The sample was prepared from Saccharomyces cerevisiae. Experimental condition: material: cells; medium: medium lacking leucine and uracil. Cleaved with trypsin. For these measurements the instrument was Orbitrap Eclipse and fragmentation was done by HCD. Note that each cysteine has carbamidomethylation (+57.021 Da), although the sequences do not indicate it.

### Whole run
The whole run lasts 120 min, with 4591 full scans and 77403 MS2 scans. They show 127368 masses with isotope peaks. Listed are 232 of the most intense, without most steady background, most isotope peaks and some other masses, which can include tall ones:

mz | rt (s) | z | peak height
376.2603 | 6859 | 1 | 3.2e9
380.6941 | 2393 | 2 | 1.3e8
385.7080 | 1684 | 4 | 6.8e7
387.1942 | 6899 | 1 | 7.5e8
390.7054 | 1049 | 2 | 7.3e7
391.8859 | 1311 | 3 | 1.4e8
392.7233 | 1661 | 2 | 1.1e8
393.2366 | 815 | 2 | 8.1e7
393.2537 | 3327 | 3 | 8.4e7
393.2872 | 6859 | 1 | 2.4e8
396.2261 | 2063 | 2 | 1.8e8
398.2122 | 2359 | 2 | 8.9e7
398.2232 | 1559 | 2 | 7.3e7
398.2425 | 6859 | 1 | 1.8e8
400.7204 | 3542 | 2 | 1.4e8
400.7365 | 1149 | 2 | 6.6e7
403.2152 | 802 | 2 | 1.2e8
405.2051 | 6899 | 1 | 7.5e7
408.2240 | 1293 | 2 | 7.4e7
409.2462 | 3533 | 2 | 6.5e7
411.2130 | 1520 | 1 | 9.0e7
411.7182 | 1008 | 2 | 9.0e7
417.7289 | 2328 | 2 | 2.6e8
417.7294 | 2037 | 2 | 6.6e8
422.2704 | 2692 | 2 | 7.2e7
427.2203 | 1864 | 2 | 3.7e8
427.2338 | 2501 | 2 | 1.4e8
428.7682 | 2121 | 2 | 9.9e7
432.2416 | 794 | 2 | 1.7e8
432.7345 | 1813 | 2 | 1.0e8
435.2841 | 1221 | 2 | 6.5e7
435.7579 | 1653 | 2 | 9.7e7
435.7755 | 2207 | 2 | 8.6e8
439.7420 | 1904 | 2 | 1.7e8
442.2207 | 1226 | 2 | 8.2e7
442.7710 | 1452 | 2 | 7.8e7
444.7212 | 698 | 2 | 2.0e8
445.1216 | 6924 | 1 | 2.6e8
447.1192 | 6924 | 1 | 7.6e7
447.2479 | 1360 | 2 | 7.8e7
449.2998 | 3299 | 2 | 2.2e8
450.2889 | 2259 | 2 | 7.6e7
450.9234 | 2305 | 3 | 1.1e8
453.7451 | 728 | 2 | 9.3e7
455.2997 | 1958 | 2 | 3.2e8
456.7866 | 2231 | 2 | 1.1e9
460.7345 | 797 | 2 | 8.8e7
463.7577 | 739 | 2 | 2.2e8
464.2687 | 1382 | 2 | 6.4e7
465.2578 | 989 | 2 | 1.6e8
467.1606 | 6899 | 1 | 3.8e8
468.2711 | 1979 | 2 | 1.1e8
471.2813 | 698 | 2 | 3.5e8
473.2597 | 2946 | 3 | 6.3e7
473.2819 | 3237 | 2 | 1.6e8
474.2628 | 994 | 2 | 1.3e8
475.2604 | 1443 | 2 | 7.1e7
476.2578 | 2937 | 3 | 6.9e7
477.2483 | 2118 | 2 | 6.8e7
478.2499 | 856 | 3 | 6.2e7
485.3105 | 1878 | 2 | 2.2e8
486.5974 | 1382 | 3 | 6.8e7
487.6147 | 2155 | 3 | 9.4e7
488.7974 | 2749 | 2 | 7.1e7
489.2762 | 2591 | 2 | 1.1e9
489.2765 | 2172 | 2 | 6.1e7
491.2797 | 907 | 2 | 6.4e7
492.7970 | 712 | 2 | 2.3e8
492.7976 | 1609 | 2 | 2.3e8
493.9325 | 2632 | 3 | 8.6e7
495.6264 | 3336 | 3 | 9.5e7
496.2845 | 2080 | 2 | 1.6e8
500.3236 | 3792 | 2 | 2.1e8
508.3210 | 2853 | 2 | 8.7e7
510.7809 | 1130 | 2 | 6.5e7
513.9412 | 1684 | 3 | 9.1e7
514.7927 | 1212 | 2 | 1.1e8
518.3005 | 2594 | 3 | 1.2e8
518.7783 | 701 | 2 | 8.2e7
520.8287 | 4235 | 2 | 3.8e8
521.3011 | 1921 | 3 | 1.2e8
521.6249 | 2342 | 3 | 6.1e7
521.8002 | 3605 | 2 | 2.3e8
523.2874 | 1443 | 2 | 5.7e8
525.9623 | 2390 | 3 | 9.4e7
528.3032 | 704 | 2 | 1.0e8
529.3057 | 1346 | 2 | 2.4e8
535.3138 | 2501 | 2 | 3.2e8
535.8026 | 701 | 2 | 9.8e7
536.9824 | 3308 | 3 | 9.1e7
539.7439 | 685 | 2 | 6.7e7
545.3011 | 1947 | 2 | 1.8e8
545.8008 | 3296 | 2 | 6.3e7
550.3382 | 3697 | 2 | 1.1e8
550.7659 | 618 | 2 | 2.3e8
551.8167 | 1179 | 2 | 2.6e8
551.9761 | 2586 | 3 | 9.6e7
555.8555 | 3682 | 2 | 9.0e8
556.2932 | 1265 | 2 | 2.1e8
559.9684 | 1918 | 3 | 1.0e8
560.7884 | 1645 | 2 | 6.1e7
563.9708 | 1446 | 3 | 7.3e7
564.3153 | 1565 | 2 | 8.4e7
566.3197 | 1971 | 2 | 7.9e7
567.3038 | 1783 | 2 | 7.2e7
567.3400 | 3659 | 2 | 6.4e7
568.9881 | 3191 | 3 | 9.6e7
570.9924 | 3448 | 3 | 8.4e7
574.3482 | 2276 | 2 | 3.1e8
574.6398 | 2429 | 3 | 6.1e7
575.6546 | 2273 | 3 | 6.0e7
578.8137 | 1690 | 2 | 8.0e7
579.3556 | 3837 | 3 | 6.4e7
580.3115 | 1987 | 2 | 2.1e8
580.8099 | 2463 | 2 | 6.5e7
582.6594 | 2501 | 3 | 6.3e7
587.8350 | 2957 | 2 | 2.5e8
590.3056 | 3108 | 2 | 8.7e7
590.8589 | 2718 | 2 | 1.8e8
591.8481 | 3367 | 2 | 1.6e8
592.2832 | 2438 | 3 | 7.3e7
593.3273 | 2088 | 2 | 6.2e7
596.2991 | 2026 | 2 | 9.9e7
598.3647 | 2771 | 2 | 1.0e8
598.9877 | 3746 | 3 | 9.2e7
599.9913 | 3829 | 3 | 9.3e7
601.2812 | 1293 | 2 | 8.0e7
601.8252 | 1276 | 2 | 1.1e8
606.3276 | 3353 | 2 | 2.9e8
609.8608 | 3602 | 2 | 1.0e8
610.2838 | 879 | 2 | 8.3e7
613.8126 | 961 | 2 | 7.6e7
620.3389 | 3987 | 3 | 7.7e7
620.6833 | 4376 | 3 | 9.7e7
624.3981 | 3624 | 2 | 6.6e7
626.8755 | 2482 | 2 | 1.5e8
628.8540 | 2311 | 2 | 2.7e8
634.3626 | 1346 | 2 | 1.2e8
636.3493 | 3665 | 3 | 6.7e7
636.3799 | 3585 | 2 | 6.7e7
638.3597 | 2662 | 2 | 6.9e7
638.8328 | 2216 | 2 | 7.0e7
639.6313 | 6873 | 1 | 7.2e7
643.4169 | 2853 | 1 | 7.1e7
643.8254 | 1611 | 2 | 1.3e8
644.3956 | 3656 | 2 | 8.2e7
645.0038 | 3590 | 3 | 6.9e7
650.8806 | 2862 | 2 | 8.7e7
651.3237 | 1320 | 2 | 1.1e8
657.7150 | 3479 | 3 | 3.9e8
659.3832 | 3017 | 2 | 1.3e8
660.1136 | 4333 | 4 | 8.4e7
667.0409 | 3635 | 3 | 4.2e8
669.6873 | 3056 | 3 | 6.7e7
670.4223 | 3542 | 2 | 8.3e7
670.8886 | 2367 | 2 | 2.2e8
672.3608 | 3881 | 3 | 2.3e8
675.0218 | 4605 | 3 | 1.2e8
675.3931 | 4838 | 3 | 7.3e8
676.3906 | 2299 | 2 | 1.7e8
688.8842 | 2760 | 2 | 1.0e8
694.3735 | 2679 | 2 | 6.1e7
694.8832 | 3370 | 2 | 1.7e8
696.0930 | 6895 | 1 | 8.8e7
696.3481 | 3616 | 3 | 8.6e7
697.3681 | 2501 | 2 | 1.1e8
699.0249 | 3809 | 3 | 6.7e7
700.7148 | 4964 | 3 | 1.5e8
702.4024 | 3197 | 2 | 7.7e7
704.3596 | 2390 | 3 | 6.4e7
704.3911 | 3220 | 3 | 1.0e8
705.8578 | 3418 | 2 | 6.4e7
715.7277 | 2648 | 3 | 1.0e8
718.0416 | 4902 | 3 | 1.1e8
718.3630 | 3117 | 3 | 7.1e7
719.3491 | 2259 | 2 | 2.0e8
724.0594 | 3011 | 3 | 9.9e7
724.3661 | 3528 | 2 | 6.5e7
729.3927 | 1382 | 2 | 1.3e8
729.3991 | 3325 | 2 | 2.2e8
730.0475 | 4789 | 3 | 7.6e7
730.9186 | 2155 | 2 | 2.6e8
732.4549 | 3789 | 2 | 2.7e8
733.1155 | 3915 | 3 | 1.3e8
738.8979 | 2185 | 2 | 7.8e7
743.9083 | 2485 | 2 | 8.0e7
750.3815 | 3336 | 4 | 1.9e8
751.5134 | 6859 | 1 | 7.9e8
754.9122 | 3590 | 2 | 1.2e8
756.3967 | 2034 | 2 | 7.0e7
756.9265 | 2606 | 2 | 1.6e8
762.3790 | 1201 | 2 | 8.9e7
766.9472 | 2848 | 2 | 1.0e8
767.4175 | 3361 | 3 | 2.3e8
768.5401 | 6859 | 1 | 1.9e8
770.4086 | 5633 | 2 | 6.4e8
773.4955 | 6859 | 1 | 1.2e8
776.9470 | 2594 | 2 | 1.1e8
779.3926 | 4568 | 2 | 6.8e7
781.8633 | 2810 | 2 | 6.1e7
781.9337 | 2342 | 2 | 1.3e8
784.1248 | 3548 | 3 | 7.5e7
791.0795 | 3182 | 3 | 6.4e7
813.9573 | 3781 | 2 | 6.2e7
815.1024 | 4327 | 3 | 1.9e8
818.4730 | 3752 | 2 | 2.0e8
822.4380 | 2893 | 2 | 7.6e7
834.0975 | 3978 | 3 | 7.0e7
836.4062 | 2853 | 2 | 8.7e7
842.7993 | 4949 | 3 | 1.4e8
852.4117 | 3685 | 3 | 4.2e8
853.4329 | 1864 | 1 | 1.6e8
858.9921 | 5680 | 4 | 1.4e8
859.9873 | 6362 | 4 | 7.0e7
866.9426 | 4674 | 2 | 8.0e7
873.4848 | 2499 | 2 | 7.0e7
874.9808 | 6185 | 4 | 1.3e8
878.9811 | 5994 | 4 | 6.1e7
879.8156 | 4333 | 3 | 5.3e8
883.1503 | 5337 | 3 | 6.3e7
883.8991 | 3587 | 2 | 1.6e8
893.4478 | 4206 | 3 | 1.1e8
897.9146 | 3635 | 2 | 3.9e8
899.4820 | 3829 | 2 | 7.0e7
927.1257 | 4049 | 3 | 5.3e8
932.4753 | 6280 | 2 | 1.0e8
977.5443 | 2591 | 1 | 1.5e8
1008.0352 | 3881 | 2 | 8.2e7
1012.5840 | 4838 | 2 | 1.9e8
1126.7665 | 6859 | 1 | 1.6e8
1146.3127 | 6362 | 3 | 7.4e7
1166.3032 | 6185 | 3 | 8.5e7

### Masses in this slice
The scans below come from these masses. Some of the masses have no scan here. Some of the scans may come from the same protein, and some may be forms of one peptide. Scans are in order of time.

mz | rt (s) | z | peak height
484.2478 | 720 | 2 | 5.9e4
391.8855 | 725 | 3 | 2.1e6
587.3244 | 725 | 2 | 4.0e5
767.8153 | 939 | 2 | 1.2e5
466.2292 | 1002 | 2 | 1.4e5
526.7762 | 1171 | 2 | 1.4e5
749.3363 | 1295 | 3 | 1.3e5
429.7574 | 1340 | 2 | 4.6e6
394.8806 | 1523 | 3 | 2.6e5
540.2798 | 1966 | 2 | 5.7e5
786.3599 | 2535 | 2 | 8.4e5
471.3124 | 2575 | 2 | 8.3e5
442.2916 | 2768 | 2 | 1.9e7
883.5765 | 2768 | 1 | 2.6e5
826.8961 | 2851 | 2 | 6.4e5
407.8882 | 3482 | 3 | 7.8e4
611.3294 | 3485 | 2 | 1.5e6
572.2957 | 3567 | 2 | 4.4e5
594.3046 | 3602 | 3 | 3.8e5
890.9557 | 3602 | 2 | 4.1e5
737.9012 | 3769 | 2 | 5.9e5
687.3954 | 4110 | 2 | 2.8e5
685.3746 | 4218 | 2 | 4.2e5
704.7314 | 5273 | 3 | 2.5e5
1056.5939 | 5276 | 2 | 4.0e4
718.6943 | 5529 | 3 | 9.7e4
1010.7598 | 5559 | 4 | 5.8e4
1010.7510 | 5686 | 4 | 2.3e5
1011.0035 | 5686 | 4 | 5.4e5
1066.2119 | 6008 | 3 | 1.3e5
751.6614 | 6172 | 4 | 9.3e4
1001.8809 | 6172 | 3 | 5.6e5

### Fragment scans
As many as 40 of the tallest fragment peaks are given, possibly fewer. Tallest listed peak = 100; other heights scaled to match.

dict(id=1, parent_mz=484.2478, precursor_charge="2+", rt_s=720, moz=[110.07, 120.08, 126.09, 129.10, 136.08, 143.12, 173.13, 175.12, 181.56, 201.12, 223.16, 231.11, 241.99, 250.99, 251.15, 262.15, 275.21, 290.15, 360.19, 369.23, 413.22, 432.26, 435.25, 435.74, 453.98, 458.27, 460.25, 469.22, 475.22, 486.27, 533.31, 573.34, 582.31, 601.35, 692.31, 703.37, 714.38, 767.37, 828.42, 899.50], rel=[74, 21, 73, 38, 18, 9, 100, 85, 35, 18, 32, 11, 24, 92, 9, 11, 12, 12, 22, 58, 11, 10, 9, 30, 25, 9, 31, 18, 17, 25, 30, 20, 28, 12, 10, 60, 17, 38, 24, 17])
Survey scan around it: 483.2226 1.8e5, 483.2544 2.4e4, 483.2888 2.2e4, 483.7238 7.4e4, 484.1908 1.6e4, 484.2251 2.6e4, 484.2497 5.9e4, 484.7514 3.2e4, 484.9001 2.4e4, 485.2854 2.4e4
Sequence: SLSM(ox)TK(ac)SR (70%)
What each peak is: imm(K(ac)-NH3) = 126.09 | imm(K(ac)) = 143.12 | a2 = 173.13 | y1 = 175.12 | b2 = 201.12 | y2 = 262.15 | y3 = 432.26 | y4 = 533.31 | y6-CH4SO = 703.37 | y6 = 767.37

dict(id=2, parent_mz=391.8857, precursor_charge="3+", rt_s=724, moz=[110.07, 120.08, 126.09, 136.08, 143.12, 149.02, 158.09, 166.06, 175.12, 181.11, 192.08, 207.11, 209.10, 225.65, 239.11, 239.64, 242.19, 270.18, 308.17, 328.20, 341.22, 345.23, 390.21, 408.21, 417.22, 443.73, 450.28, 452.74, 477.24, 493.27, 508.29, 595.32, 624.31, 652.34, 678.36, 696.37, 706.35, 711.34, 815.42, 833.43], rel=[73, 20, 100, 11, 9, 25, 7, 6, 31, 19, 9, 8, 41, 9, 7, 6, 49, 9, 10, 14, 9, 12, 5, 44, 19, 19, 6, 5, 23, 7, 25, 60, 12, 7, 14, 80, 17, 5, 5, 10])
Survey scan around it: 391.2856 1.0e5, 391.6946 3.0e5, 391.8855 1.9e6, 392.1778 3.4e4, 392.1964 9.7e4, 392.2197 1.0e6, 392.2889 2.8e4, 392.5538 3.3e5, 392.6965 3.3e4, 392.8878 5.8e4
Sequence: K(ac)VAHTSYK(ac)R (90%)
What each peak is: imm(H) = 110.07 | imm(K(ac)-NH3) = 126.09 | imm(Y) = 136.08 | a1 = 143.12 | y1-NH3 = 158.09 | y1 = 175.12 | internal-AH-CO = 181.11 | internal-AH = 209.10 | internal-HT = 239.11 | b4^2 = 239.64 | a2 = 242.19 | b2 = 270.18 | internal-VAH = 308.17 | y2-NH3 = 328.20 | b3 = 341.22 | y2 = 345.23 | y6-H2O^2 = 408.21 | y6^2 = 417.22 | y7-H2O^2 = 443.73 | y7^2 = 452.74 | y8-H2O^2 = 493.27 | y3 = 508.29 | y4 = 595.32 | y5-H2O = 678.36 | y5 = 696.37 | y6-H2O = 815.42 | y6 = 833.43

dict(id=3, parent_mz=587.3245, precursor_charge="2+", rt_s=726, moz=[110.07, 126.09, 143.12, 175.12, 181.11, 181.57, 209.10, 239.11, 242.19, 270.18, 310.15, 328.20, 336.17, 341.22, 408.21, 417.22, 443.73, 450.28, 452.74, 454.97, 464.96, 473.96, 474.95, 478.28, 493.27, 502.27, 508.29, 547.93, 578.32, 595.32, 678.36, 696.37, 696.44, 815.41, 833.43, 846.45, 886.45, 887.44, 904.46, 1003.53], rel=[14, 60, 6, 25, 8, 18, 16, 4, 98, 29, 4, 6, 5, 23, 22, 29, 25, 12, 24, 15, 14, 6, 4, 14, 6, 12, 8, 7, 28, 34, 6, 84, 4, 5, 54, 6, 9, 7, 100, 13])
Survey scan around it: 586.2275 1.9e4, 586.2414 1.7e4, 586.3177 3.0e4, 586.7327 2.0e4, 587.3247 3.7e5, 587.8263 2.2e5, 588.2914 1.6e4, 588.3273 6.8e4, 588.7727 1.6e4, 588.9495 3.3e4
Same neutral mass as scan 2, at another charge and at about the same time. Recurring here: scan 2's b3, y1, y3, y4, y5, y6, y6^2 and y7^2.
Sequence: K(ac)VAHTSYK(ac)R (90%)
What each peak is: imm(H) = 110.07 | imm(K(ac)-NH3) = 126.09 | a1 = 143.12 | y1 = 175.12 | internal-AH-CO = 181.11 | internal-AH = 209.10 | internal-HT = 239.11 | a2 = 242.19 | b2 = 270.18 | internal-AHT = 310.15 | y2-NH3 = 328.20 | b3 = 341.22 | y6-H2O^2 = 408.21 | y6^2 = 417.22 | y7-H2O^2 = 443.73 | a4 = 450.28 | y7^2 = 452.74 | b4 = 478.28 | y8-H2O^2 = 493.27 | y8^2 = 502.27 | y3 = 508.29 | prec-H2O^2 = 578.32 | y4 = 595.32 | y5-H2O = 678.36 | y5 = 696.37 | y6-H2O = 815.41 | y6 = 833.43 | y7-H2O = 886.45 | y7-NH3 = 887.44 | y7 = 904.46 | y8 = 1003.53

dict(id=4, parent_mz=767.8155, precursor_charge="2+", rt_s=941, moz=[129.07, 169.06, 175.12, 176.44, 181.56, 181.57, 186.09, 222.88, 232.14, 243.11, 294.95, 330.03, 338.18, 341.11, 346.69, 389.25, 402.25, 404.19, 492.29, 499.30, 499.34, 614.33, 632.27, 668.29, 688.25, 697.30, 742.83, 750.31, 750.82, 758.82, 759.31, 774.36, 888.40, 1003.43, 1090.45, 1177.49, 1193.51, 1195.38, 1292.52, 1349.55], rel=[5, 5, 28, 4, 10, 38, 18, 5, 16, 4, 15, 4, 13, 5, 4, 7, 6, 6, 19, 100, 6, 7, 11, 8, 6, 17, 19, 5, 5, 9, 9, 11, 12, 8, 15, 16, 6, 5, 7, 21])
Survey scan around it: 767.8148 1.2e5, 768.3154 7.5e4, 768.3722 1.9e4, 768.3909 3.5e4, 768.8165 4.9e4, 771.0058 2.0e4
Sequence: GQGDSSDNCDPGLGR (99%)
What each peak is: b2-NH3 = 169.06 | y1 = 175.12 | b2 = 186.09 | y2 = 232.14 | b3 = 243.11 | b4-NH3 = 341.11 | y4 = 402.25 | y5 = 499.30 | y6 = 614.33 | y7 = 774.36 | y8 = 888.40 | y9 = 1003.43 | y10 = 1090.45 | y11 = 1177.49 | y12 = 1292.52 | y13 = 1349.55

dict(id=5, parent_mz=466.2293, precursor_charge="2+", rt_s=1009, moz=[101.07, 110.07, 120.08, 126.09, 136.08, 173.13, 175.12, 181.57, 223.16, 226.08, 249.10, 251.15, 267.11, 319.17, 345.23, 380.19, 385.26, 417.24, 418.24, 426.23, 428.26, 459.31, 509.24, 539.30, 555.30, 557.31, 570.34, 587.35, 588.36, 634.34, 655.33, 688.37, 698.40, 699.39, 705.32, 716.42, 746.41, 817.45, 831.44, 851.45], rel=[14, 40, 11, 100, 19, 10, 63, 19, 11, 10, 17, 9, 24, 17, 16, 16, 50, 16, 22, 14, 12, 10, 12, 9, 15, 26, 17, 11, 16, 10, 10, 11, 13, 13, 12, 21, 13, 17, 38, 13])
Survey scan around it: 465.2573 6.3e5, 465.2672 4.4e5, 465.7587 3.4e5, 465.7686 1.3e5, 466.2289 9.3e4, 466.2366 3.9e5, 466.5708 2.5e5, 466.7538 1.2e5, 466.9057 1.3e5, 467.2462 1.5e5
Sequence: ENSTDPLR (50%)
What each peak is: y1 = 175.12 | b2-H2O = 226.08 | y3 = 385.26 | y6 = 688.37

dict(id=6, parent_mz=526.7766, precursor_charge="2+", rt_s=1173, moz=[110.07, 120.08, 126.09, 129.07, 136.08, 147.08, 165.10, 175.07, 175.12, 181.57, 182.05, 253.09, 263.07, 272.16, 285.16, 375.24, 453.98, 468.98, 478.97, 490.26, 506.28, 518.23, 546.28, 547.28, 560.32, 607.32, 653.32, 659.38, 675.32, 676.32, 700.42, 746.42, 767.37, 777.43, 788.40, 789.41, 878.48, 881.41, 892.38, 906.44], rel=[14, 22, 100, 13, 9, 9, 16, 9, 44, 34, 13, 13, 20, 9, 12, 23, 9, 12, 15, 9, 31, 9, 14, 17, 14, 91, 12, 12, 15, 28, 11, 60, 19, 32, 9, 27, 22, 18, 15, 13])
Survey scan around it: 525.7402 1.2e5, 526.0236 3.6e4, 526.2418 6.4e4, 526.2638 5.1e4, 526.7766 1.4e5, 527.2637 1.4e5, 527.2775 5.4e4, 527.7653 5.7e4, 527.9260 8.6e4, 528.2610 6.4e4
Sequence: SSTK(ac)TMTVR (99%)
What each peak is: imm(K(ac)-NH3) = 126.09 | a2 = 147.08 | b2 = 175.07 | y1 = 175.12 | y3 = 375.24 | y4 = 506.28 | y5 = 607.32 | y6 = 777.43 | y7 = 878.48

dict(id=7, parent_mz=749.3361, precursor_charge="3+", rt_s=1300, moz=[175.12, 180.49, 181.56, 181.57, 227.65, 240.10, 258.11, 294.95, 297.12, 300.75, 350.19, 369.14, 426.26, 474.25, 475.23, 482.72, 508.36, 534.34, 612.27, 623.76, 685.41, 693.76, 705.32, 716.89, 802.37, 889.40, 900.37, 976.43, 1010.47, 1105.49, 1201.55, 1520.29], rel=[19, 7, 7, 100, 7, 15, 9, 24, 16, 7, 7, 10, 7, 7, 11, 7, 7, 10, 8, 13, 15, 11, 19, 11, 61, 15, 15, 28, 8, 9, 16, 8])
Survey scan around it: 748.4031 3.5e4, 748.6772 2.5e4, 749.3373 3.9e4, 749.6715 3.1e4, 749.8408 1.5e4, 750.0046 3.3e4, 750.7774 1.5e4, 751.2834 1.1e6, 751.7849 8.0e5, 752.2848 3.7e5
Sequence: QEEQEQQIEQSSPTEANDR (90%)
What each peak is: y1 = 175.12 | b2-H2O = 240.10 | b2 = 258.11 | b3-H2O = 369.14 | y4 = 475.23 | y6 = 705.32 | y7 = 802.37 | y8 = 889.40 | b7 = 900.37 | y9 = 976.43

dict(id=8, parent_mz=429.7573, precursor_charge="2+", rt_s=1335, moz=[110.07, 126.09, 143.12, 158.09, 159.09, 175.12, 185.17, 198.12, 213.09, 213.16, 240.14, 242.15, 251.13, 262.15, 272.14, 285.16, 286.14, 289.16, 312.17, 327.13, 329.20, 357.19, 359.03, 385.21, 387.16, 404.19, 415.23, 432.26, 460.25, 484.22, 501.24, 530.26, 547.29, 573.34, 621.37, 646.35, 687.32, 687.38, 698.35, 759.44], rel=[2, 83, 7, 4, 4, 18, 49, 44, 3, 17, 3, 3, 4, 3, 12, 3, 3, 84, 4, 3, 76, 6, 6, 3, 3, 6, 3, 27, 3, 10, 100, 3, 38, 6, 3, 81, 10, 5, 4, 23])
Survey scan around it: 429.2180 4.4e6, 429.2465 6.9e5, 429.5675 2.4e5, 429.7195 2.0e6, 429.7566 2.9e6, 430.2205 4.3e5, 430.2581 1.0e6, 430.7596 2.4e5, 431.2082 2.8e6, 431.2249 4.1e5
Sequence: VLVDK(ac)SR (99%)
What each peak is: imm(K(ac)-NH3) = 126.09 | imm(K(ac)) = 143.12 | y1-NH3 = 158.09 | y1 = 175.12 | a2 = 185.17 | b2 = 213.16 | y2 = 262.15 | internal-VDK(ac) = 385.21 | y3-NH3 = 415.23 | y3 = 432.26 | y4-NH3 = 530.26 | y4 = 547.29 | y5 = 646.35 | y6 = 759.44

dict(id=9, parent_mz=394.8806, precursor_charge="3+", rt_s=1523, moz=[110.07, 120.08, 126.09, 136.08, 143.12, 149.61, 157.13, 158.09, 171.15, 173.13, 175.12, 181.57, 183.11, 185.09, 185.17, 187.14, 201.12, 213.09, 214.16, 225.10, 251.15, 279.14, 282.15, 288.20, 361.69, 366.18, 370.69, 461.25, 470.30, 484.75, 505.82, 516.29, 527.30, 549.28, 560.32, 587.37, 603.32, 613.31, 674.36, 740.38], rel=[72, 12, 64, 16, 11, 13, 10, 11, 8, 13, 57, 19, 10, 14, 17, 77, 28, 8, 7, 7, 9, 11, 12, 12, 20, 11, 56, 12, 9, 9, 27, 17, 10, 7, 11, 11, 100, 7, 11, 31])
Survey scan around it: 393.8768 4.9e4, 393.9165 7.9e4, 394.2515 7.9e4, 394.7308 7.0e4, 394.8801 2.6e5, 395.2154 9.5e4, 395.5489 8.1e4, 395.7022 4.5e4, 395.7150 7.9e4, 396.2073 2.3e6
Sequence: TLDLHSNNIR (99%)
What each peak is: imm(H) = 110.07 | y1-NH3 = 158.09 | y1 = 175.12 | a2 = 187.14 | internal-HS = 225.10 | internal-LH = 251.15 | y2 = 288.20 | y6-H2O^2 = 361.69 | internal-DLH = 366.18 | y6^2 = 370.69 | y8^2 = 484.75 | y4 = 516.29 | y5 = 603.32 | y6 = 740.38

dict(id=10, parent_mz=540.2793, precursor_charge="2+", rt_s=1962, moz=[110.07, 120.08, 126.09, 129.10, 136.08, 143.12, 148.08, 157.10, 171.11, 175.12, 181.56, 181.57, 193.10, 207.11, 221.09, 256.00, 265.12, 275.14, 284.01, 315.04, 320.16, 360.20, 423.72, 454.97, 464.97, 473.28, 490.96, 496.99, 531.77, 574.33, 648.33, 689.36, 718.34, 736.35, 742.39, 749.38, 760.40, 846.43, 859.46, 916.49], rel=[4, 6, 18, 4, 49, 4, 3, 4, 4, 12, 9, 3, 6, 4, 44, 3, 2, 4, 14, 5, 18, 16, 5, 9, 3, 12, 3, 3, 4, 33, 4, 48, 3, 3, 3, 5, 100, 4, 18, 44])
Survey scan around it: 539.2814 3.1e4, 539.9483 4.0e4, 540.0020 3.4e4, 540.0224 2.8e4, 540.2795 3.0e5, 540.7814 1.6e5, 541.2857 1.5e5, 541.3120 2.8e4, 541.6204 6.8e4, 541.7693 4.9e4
Sequence: YGVADTLGQR (99%)
What each peak is: internal-GV-CO = 129.10 | imm(Y) = 136.08 | internal-VA-CO = 143.12 | internal-GV = 157.10 | internal-VA = 171.11 | y1 = 175.12 | a2 = 193.10 | b2 = 221.09 | b3 = 320.16 | y3 = 360.20 | y4 = 473.28 | prec-NH3^2 = 531.77 | y5 = 574.33 | y6 = 689.36 | y7-H2O = 742.39 | y7 = 760.40 | y8 = 859.46 | y9 = 916.49

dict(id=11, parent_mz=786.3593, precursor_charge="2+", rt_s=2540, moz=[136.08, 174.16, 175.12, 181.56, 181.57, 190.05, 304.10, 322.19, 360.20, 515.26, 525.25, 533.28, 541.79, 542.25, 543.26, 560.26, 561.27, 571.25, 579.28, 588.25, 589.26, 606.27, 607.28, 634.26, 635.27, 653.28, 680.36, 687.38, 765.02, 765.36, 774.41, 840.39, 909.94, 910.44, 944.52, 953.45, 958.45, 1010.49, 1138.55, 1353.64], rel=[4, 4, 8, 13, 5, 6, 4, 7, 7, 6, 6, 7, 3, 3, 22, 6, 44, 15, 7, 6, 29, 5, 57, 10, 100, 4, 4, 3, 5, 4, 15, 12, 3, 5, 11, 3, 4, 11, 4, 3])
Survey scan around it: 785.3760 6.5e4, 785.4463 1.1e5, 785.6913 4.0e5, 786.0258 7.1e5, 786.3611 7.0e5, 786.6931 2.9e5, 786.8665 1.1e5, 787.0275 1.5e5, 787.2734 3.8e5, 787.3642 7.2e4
Sequence: MSGGTQK(ac)CQMVFR (90%)
What each peak is: y1 = 175.12 | y2 = 322.19 | y8-NH3^2 = 561.27 | y5 = 680.36 | y6 = 840.39 | y7 = 1010.49 | y8 = 1138.55 | y11 = 1353.64

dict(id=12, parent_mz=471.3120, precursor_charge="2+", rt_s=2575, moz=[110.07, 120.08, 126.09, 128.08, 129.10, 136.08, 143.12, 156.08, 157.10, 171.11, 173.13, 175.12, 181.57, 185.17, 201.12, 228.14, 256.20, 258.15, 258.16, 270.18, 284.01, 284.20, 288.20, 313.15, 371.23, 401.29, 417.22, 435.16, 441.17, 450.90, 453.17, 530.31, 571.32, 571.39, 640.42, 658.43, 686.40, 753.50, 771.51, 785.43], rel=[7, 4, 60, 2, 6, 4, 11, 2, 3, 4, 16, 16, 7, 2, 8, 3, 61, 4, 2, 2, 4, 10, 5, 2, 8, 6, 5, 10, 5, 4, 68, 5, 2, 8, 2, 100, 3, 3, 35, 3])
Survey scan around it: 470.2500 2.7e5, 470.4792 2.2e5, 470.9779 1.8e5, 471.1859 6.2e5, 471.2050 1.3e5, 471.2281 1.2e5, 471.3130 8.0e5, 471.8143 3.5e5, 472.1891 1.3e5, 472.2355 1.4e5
Sequence: K(ac)LSK(ac)ILR (90%)
What each peak is: imm(K(ac)-NH3) = 126.09 | a1 = 143.12 | internal-LS-CO = 173.13 | y1 = 175.12 | internal-LS = 201.12 | a2 = 256.20 | internal-SK(ac) = 258.15 | b2 = 284.20 | y2 = 288.20 | b3 = 371.23 | y3 = 401.29 | y4 = 571.39 | y5-H2O = 640.42 | y5 = 658.43 | y6-H2O = 753.50 | y6 = 771.51

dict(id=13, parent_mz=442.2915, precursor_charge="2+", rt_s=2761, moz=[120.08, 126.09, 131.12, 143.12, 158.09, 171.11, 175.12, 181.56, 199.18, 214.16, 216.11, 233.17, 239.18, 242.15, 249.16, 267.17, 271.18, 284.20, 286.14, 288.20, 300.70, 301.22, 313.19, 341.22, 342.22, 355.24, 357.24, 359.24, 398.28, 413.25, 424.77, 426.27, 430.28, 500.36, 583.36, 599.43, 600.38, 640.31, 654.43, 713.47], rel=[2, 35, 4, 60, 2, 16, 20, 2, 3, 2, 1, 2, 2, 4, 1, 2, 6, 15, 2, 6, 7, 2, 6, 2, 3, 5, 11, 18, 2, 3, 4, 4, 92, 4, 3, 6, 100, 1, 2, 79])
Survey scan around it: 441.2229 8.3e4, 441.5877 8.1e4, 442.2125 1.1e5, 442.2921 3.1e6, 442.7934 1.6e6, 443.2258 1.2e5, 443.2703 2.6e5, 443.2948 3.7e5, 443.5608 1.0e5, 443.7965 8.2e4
Sequence: GLLK(ac)AAIR (99%)
What each peak is: imm(K(ac)-NH3) = 126.09 | a2 = 143.12 | y1-NH3 = 158.09 | b2 = 171.11 | y1 = 175.12 | internal-K(ac)A-CO = 214.16 | internal-K(ac)A = 242.15 | y2-NH3 = 271.18 | b3 = 284.20 | y2 = 288.20 | y5^2 = 300.70 | internal-K(ac)AA = 313.19 | y3-NH3 = 342.22 | b7^2 = 355.24 | y6^2 = 357.24 | y3 = 359.24 | y4-NH3 = 413.25 | internal-LK(ac)AA = 426.27 | y4 = 430.28 | y5-NH3 = 583.36 | y5 = 600.38 | y6 = 713.47

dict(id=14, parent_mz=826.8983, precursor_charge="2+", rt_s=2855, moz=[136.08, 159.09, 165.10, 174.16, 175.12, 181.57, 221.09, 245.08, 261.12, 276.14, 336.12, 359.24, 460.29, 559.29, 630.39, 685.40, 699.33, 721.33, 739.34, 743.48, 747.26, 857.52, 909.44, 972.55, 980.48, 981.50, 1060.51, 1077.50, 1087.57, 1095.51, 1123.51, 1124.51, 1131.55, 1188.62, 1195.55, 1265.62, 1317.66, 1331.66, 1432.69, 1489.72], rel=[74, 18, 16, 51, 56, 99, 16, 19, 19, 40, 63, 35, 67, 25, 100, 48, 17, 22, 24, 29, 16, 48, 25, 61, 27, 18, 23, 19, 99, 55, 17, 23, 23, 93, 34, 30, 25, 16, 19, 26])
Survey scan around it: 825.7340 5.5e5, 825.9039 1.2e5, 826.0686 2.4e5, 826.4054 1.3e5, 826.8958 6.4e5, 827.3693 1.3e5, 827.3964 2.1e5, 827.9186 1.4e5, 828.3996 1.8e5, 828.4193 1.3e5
Sequence: YGDETDDNIK(ac)TALR (99%)
What each peak is: imm(Y) = 136.08 | y1 = 175.12 | b2 = 221.09 | internal-DE = 245.08 | b3 = 336.12 | y3 = 359.24 | y4 = 460.29 | y5 = 630.39 | y6 = 743.48 | y7 = 857.52 | y8 = 972.55 | y9 = 1087.57 | y10 = 1188.62 | y11 = 1317.66 | y12 = 1432.69 | y13 = 1489.72

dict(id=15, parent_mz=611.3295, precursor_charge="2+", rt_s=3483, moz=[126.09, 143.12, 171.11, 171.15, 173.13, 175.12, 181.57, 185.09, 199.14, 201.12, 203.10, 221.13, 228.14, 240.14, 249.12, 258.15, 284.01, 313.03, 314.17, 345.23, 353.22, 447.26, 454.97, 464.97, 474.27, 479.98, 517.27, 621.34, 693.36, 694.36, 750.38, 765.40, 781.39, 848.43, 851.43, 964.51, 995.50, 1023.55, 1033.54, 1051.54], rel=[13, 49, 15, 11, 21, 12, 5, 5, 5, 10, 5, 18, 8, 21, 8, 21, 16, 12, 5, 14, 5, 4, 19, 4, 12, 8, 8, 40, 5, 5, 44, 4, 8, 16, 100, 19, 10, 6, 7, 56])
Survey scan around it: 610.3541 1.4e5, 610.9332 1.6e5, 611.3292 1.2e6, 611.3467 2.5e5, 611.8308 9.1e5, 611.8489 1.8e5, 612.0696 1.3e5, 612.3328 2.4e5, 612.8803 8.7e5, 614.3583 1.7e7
Sequence: GISLTEFEK(ac)R (99%)
What each peak is: imm(K(ac)-NH3) = 126.09 | a2 = 143.12 | b2 = 171.11 | internal-IS-CO = 173.13 | y1 = 175.12 | internal-IS = 201.12 | b3-H2O = 240.14 | b3 = 258.15 | y2 = 345.23 | b4-H2O = 353.22 | y3 = 474.27 | y8-H2O^2 = 517.27 | y4 = 621.34 | y5 = 750.38 | y6 = 851.43 | y7 = 964.51 | y8-H2O = 1033.54 | y8 = 1051.54

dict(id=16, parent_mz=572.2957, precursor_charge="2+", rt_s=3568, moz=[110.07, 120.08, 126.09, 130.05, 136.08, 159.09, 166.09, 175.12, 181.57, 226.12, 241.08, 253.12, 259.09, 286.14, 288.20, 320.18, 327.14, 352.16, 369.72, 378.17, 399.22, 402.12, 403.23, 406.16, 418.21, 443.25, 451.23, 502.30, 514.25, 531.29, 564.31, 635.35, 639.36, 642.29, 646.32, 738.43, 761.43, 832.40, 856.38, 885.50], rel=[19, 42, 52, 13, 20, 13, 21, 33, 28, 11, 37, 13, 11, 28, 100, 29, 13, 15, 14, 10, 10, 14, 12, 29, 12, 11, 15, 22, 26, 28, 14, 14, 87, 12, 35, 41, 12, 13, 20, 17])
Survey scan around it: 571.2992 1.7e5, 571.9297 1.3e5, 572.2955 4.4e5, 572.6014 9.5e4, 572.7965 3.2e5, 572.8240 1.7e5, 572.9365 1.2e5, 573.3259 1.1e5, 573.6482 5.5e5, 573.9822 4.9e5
Sequence: (ac)-SEFVHVDLR (90%)
What each peak is: imm(H) = 110.07 | imm(F) = 120.08 | b1 = 130.05 | y1 = 175.12 | b2-H2O = 241.08 | b2 = 259.09 | y2 = 288.20 | y5^2 = 320.18 | internal-HVD = 352.16 | y6^2 = 369.72 | a3 = 378.17 | y3 = 403.23 | b3 = 406.16 | y7^2 = 443.25 | internal-VHVD = 451.23 | y4 = 502.30 | y5 = 639.36 | b5 = 642.29 | y6 = 738.43 | b7 = 856.38 | y7 = 885.50

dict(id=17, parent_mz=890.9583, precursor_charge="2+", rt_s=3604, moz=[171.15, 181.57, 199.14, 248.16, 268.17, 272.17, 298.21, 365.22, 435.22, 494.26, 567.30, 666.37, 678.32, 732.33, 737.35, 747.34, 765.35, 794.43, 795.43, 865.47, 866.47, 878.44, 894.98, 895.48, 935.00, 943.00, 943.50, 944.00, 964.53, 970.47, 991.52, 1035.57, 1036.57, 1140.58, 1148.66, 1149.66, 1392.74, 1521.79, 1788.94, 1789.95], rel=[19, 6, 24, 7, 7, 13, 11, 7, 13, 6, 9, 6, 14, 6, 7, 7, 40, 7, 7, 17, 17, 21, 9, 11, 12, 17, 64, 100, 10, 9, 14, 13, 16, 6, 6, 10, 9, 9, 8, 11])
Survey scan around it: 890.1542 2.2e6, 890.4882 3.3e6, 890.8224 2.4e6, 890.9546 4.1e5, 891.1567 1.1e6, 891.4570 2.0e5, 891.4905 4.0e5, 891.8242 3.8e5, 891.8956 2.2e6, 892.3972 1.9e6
Sequence: NNK(ac)ELK(ac)YLNFSGNR (30%)
What each peak is: y8 = 970.47 | y9 = 1140.58

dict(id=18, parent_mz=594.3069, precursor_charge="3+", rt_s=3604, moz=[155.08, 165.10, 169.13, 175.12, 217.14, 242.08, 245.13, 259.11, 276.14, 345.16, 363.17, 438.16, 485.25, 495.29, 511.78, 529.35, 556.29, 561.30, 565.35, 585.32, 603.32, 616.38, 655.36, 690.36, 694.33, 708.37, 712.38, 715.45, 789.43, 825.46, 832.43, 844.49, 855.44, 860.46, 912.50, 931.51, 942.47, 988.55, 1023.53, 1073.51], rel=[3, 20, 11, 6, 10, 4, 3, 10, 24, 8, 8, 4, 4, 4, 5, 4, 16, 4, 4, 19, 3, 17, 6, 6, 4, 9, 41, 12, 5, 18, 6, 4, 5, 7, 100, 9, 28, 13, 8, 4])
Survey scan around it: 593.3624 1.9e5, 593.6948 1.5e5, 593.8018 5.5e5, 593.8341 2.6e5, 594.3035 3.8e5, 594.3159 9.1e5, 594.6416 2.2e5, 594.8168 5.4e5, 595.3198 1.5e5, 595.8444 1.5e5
Sequence: none found

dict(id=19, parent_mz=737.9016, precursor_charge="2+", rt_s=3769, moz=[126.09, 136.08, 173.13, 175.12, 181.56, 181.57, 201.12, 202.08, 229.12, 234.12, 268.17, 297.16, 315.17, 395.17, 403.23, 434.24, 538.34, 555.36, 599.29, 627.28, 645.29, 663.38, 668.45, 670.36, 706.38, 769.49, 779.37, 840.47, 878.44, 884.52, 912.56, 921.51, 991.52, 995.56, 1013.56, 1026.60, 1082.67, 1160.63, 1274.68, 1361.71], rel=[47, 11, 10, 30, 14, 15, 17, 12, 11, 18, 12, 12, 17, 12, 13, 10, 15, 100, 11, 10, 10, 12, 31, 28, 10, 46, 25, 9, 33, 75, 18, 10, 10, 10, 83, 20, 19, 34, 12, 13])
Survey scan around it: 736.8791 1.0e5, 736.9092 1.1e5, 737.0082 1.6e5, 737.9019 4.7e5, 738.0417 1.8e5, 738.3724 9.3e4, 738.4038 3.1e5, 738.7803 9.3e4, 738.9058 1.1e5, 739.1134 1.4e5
Sequence: ISNFEDTLPK(ac)LR (99%)
What each peak is: imm(K(ac)-NH3) = 126.09 | a2 = 173.13 | y1 = 175.12 | b2 = 201.12 | internal-SN = 202.08 | internal-PK(ac) = 268.17 | b3-H2O = 297.16 | b3 = 315.17 | y4-NH3 = 538.34 | y4 = 555.36 | y5 = 668.45 | y6 = 769.49 | y7 = 884.52 | y8-H2O = 995.56 | y8 = 1013.56 | y9 = 1160.63 | y10 = 1274.68 | y11 = 1361.71

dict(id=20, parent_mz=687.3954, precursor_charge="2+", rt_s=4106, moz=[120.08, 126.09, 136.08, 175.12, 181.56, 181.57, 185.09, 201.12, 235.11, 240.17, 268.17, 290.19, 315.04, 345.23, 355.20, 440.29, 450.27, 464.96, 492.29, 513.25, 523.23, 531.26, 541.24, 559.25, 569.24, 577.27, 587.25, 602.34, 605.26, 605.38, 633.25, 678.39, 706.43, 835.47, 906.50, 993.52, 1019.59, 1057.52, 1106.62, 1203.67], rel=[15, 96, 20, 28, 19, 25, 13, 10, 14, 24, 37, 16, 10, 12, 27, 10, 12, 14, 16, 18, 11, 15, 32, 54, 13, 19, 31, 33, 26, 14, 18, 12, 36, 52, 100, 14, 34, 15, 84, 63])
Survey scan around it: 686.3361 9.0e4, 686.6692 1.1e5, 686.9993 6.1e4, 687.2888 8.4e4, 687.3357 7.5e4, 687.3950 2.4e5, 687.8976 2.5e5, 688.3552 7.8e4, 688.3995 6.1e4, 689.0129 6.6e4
Sequence: K(ac)PSLAETLFK(ac)R (90%)
What each peak is: imm(F) = 120.08 | imm(K(ac)-NH3) = 126.09 | y1 = 175.12 | internal-PS = 185.09 | internal-SL = 201.12 | a2 = 240.17 | b2 = 268.17 | y2 = 345.23 | b3 = 355.20 | b4-H2O = 450.27 | y3 = 492.29 | y10^2 = 602.34 | y4 = 605.38 | prec-H2O^2 = 678.39 | y5 = 706.43 | y6 = 835.47 | y7 = 906.50 | y8 = 1019.59 | y9 = 1106.62 | y10 = 1203.67

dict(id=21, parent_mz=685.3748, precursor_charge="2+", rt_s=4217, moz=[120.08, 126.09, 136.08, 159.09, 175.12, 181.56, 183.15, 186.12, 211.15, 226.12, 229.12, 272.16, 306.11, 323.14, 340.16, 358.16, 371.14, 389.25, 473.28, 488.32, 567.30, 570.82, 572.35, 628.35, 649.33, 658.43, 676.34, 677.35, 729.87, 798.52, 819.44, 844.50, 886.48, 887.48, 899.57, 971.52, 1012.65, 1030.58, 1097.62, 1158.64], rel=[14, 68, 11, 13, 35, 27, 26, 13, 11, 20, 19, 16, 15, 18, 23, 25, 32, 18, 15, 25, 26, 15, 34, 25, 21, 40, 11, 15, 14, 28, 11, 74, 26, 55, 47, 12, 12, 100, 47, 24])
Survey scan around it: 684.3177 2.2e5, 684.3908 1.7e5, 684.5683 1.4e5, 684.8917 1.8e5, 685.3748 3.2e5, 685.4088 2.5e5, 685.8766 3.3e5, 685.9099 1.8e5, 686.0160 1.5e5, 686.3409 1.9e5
Sequence: NPQWWK(ac)VTLR (99%)
What each peak is: imm(K(ac)-NH3) = 126.09 | imm(W) = 159.09 | y1 = 175.12 | b3-NH3 = 323.14 | b3 = 340.16 | y3 = 389.25 | y4 = 488.32 | y8-H2O^2 = 570.82 | y9^2 = 628.35 | y5 = 658.43 | y6 = 844.50 | y7 = 1030.58 | y8 = 1158.64

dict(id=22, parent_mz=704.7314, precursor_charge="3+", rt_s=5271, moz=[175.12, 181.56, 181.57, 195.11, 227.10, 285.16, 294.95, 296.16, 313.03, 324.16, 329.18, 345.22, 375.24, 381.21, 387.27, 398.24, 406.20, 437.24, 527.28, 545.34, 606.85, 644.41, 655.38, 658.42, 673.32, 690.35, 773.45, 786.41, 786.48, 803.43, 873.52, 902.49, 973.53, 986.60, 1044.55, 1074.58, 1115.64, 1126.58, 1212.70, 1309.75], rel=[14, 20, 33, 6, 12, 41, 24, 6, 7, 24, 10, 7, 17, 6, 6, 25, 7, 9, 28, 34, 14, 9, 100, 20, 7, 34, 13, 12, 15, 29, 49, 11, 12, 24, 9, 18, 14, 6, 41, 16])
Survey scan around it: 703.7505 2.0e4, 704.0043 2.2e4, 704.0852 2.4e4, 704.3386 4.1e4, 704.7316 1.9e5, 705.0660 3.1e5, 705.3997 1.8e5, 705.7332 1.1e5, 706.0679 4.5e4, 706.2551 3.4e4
Sequence: NK(ac)LEYIPPELSQLK(ac)SLR (85%)
What each peak is: y1 = 175.12 | internal-PP = 195.11 | internal-PE = 227.10 | b2 = 285.16 | internal-PPE = 324.16 | internal-LSQ = 329.18 | y3 = 375.24 | b3-NH3 = 381.21 | b3 = 398.24 | internal-LEY = 406.20 | internal-IPPE = 437.24 | b4 = 527.28 | y4 = 545.34 | y10^2 = 606.85 | y11^2 = 655.38 | y5 = 658.42 | b5-NH3 = 673.32 | b5 = 690.35 | b6-NH3 = 786.41 | y6 = 786.48 | b6 = 803.43 | y7 = 873.52 | y8 = 986.60 | y9 = 1115.64 | b9 = 1126.58 | y10 = 1212.70 | y11 = 1309.75

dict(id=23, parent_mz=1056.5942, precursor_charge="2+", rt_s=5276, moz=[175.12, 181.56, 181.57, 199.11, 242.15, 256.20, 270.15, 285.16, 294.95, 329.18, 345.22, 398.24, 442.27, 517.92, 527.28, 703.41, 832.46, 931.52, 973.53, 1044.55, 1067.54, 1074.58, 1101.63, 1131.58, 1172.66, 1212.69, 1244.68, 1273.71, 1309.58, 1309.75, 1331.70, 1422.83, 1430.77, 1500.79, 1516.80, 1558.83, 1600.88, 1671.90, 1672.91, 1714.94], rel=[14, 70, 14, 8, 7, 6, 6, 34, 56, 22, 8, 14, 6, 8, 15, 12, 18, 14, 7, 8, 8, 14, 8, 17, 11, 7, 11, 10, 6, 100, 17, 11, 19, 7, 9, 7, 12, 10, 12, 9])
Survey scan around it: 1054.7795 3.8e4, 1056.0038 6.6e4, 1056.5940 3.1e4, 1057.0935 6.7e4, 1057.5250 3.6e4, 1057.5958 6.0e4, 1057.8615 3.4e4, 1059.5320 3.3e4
Sequence: NK(ac)LEYIPPELSQLK(ac)SLR (40%)
What each peak is: y1 = 175.12 | b2 = 285.16 | internal-LSQ = 329.18 | b3 = 398.24 | internal-LSQL = 442.27 | b4 = 527.28 | y12-NH3^2 = 703.41 | y10 = 1212.69 | y11 = 1309.75 | y12 = 1422.83 | y14 = 1714.94

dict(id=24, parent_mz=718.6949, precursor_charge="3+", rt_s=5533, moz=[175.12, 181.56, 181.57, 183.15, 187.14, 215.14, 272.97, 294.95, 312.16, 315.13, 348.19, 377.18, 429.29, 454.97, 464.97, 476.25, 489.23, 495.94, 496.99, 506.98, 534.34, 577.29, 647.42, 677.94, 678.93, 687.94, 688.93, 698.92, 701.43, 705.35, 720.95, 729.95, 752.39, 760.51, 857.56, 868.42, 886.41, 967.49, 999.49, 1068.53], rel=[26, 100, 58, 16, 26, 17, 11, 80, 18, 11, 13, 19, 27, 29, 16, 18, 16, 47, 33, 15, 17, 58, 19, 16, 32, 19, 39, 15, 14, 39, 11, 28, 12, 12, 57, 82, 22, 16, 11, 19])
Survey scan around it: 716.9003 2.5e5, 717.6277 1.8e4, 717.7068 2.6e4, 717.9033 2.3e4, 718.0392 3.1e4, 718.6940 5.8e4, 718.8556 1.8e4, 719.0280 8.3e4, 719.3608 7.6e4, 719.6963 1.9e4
Sequence: TLAQDLEDLSTVYQTVSDR (99%)
What each peak is: y1 = 175.12 | a2 = 187.14 | b2 = 215.14 | internal-AQD = 315.13 | y3 = 377.18 | y4 = 476.25 | y5 = 577.29 | y6 = 705.35 | y7 = 868.42 | b8 = 886.41 | y8 = 967.49 | b9 = 999.49 | y9 = 1068.53

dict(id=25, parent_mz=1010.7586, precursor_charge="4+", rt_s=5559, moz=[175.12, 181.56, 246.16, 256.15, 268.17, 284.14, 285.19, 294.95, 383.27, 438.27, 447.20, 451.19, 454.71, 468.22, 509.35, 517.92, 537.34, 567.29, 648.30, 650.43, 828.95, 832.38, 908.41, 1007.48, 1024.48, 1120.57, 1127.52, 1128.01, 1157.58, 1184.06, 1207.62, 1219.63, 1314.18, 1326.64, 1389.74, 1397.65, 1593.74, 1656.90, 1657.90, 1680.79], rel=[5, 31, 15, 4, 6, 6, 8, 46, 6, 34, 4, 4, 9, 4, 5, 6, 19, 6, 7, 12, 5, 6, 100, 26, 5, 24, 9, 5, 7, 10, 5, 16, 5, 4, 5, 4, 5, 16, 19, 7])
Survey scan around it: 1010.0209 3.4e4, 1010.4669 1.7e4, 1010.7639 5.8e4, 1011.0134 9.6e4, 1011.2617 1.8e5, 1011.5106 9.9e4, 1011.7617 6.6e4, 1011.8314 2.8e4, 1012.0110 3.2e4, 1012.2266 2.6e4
Sequence: GPNGAAVGVGAQHSQDFSPWYGSIPGLK(ac)VLVPYSAEDAR (90%)
What each peak is: y1 = 175.12 | y2 = 246.16 | internal-PW-CO = 256.15 | internal-IPG = 268.17 | internal-PW = 284.14 | internal-LK(ac)V = 383.27 | internal-PGLK(ac) = 438.27 | internal-PWY = 447.20 | b6-NH3 = 451.19 | y8^2 = 454.71 | b6 = 468.22 | internal-PGLK(ac)V = 537.34 | b7 = 567.29 | y6 = 648.30 | internal-PGLK(ac)VL = 650.43 | y15^2 = 828.95 | b18-NH3^2 = 832.38 | y8 = 908.41 | y9 = 1007.48 | y10 = 1120.57 | b24-NH3^2 = 1184.06 | y11 = 1219.63 | y12 = 1389.74 | b17 = 1593.74 | y15 = 1656.90 | y15 M+1 = 1657.90 | b18 = 1680.79

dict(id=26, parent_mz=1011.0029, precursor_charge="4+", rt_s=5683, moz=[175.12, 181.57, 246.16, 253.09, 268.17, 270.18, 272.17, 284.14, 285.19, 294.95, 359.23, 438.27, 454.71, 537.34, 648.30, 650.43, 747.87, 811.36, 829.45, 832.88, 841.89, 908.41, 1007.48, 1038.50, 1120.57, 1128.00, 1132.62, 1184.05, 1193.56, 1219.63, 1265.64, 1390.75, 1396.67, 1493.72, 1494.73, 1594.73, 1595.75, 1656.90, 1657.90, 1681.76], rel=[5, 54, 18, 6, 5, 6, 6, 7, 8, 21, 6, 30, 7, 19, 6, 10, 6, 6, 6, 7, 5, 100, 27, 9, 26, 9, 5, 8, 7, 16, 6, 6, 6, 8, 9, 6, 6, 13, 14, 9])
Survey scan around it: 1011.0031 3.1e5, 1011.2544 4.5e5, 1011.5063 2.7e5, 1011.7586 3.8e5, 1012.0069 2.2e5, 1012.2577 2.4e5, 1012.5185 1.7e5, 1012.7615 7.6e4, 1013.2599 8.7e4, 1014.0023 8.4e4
Sequence: GPNGAAVGVGAQHSQDFSPWYGSIPGLK(carb)VLVPYSAEDAR (40%)
What each peak is: y1 = 175.12 | y2 = 246.16 | internal-IPG = 268.17 | internal-PW = 284.14 | internal-LK(carb) = 285.19 | y8^2 = 454.71 | y6 = 648.30 | y7 = 811.36 | y15^2 = 829.45 | y8 = 908.41 | y9 = 1007.48 | y10 = 1120.57 | b24-NH3^2 = 1184.05 | y11 = 1219.63 | y15 = 1657.90

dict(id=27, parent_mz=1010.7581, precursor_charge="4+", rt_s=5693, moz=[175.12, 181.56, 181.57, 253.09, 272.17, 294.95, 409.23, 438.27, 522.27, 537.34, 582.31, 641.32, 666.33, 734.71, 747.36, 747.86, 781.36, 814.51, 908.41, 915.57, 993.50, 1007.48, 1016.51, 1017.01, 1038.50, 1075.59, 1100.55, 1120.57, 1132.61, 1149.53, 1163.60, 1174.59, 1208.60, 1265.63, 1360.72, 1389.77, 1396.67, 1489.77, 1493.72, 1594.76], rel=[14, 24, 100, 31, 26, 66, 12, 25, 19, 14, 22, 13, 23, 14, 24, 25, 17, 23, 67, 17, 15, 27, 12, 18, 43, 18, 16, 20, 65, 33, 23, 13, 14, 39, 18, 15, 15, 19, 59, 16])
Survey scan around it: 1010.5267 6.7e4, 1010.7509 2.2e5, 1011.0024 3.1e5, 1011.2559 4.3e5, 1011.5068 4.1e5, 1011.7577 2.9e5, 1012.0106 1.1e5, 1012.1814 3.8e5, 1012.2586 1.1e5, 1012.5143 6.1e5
Same precursor as scan 25, but 2 min later. Recurring here: that scan's y1, y8, y9 and y10.
Sequence: GPNGAAVGVGAQHSQDFSPWYGSIPGLK(ac)VLVPYSAEDAR (60%)
What each peak is: y1 = 175.12 | b15^2 = 666.33 | y8 = 908.41 | y9 = 1007.48 | y10 = 1120.57 | b37^3 = 1265.63

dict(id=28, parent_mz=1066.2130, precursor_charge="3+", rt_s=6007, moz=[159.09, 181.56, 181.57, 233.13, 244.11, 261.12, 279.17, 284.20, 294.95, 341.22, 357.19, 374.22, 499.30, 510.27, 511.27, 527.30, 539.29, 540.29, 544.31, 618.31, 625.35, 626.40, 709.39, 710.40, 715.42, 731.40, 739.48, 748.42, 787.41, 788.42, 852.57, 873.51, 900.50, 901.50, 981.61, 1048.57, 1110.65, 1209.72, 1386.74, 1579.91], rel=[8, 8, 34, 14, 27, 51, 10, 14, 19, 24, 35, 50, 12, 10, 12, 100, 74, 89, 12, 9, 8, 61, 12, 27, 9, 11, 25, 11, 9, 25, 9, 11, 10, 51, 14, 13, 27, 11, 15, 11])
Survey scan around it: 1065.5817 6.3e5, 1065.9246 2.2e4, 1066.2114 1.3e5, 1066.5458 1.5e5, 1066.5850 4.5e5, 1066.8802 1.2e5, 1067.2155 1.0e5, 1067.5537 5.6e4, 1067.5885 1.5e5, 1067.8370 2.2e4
Sequence: IFNTDDTFTTLSCTPATTVEEIIPALK(ac)R (90%)
What each peak is: b3-H2O = 357.19 | y5 = 626.40 | y6 = 739.48 | y7 = 852.57 | y8 = 981.61 | y9 = 1110.65 | y10 = 1209.72 | y14 = 1579.91

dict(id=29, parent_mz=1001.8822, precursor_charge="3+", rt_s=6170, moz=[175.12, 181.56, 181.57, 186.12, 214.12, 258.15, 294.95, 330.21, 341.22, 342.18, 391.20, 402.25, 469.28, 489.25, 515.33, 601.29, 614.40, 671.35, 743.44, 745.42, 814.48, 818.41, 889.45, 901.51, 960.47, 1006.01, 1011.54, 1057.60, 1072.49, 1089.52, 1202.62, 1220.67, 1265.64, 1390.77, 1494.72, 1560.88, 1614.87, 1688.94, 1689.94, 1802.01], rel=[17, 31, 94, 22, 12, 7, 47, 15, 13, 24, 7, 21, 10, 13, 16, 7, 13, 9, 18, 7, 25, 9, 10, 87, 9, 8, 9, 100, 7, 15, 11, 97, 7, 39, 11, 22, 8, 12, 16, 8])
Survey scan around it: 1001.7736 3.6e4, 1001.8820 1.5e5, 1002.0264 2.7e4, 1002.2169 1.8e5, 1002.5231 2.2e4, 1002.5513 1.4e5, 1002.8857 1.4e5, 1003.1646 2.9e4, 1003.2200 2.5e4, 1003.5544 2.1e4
Sequence: NVQFSLEAAEILQK(ac)K(ac)YGVSAEVINLR (90%)
What each peak is: y1 = 175.12 | a2 = 186.12 | b2 = 214.12 | internal-VSA = 258.15 | internal-K(ac)K(ac) = 341.22 | b3 = 342.18 | internal-K(ac)YG = 391.20 | y3 = 402.25 | internal-QK(ac)K(ac) = 469.28 | b4 = 489.25 | y4 = 515.33 | y5 = 614.40 | b6-H2O = 671.35 | y6 = 743.44 | y7 = 814.48 | b7 = 818.41 | b8 = 889.45 | y8 = 901.51 | b9 = 960.47 | y10 = 1057.60 | b10-NH3 = 1072.49 | b10 = 1089.52 | b11 = 1202.62 | y11 = 1220.67 | y12 = 1390.77 | y13 = 1560.88 | y14 = 1688.94 | y14 M+1 = 1689.94 | y15 = 1802.01

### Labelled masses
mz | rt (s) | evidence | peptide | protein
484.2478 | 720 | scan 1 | SLSM(ox)TK(ac)SR (uncertain) | CYR1, if the peptide is right
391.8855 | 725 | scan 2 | K(ac)VAHTSYK(ac)R | PRE8
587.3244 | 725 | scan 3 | K(ac)VAHTSYK(ac)R | PRE8
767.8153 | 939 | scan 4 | GQGDSSDNCDPGLGR | YDL057W
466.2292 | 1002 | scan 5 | ENSTDPLR (uncertain) | CYR1, if the peptide is right
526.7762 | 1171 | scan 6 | SSTK(ac)TMTVR | PDB1
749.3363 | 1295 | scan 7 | QEEQEQQIEQSSPTEANDR | CYR1
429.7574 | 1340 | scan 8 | VLVDK(ac)SR | PRE8
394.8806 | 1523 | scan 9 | TLDLHSNNIR | CYR1
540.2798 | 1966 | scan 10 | YGVADTLGQR | CYR1
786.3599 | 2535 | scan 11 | MSGGTQK(ac)CQMVFR | PDB1
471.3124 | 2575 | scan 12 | K(ac)LSK(ac)ILR | CYR1 (or a close relative)
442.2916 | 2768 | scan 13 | GLLK(ac)AAIR | PDB1
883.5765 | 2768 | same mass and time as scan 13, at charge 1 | GLLK(ac)AAIR | PDB1
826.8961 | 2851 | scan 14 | YGDETDDNIK(ac)TALR | CYR1
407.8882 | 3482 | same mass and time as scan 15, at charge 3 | GISLTEFEK(ac)R | YDL157C
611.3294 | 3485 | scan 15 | GISLTEFEK(ac)R | YDL157C
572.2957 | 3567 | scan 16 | (ac)-SEFVHVDLR | CYR1
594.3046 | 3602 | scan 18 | unlabelled | -
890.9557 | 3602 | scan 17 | NNK(ac)ELK(ac)YLNFSGNR (only a guess) | CYR1, if the peptide is right
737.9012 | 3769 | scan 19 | ISNFEDTLPK(ac)LR | CYR1
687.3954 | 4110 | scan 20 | K(ac)PSLAETLFK(ac)R | CYR1
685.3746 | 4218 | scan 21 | NPQWWK(ac)VTLR | YDL157C
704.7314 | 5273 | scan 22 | NK(ac)LEYIPPELSQLK(ac)SLR | CYR1
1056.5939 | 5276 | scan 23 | NK(ac)LEYIPPELSQLK(ac)SLR (only a guess) | CYR1, if the peptide is right
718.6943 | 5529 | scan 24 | TLAQDLEDLSTVYQTVSDR | YDL057W
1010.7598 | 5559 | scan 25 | GPNGAAVGVGAQHSQDFSPWYGSIPGLK(ac)VLVPYSAEDAR | PDB1
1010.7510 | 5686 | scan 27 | GPNGAAVGVGAQHSQDFSPWYGSIPGLK(ac)VLVPYSAEDAR (uncertain) | PDB1, if the peptide is right
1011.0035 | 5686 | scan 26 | GPNGAAVGVGAQHSQDFSPWYGSIPGLK(carb)VLVPYSAEDAR (only a guess) | PDB1, if the peptide is right
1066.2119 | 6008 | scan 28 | IFNTDDTFTTLSCTPATTVEEIIPALK(ac)R | CYR1
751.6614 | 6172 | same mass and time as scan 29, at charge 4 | NVQFSLEAAEILQK(ac)K(ac)YGVSAEVINLR | PDB1
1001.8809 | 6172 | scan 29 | NVQFSLEAAEILQK(ac)K(ac)YGVSAEVINLR | PDB1

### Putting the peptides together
- Scans 2, 3 and 8: 2 peptides of Proteasome subunit alpha type-2 (PRE8, P23639). These scans cover residues 84-99 of its 250 residues.
- Scans 4 and 24: 2 peptides of Putative uncharacterized protein YDL057W (YDL057W, Q07379). These scans cover residues 106-139 of its 328 residues.
- Scans 6, 11, 13, 25 and 29: 5 peptides of Pyruvate dehydrogenase E1 component subunit beta, mitochondrial (PDB1, P32473). These scans cover residues 34-42, 139-198 and 250-275 of its 366 residues. Scans 26 and 27 may belong here too.
- Scans 7, 9, 10, 12, 14, 16, 19, 20, 22 and 28: 10 peptides of Adenylate cyclase (CYR1, P08678). These scans cover residues 17-35, 166-176, 682-709, 727-733, 792-800, 1009-1020, 1097-1123, 1358-1367 and 1424-1437 of its 2026 residues. 1 of the peptides could also come from a close relative. Scans 1, 5, 17 and 23 may belong here too.
- Scans 15 and 21: 2 peptides of Uncharacterized protein YDL157C, mitochondrial (YDL157C, Q12082). These scans cover residues 58-77 of its 118 residues.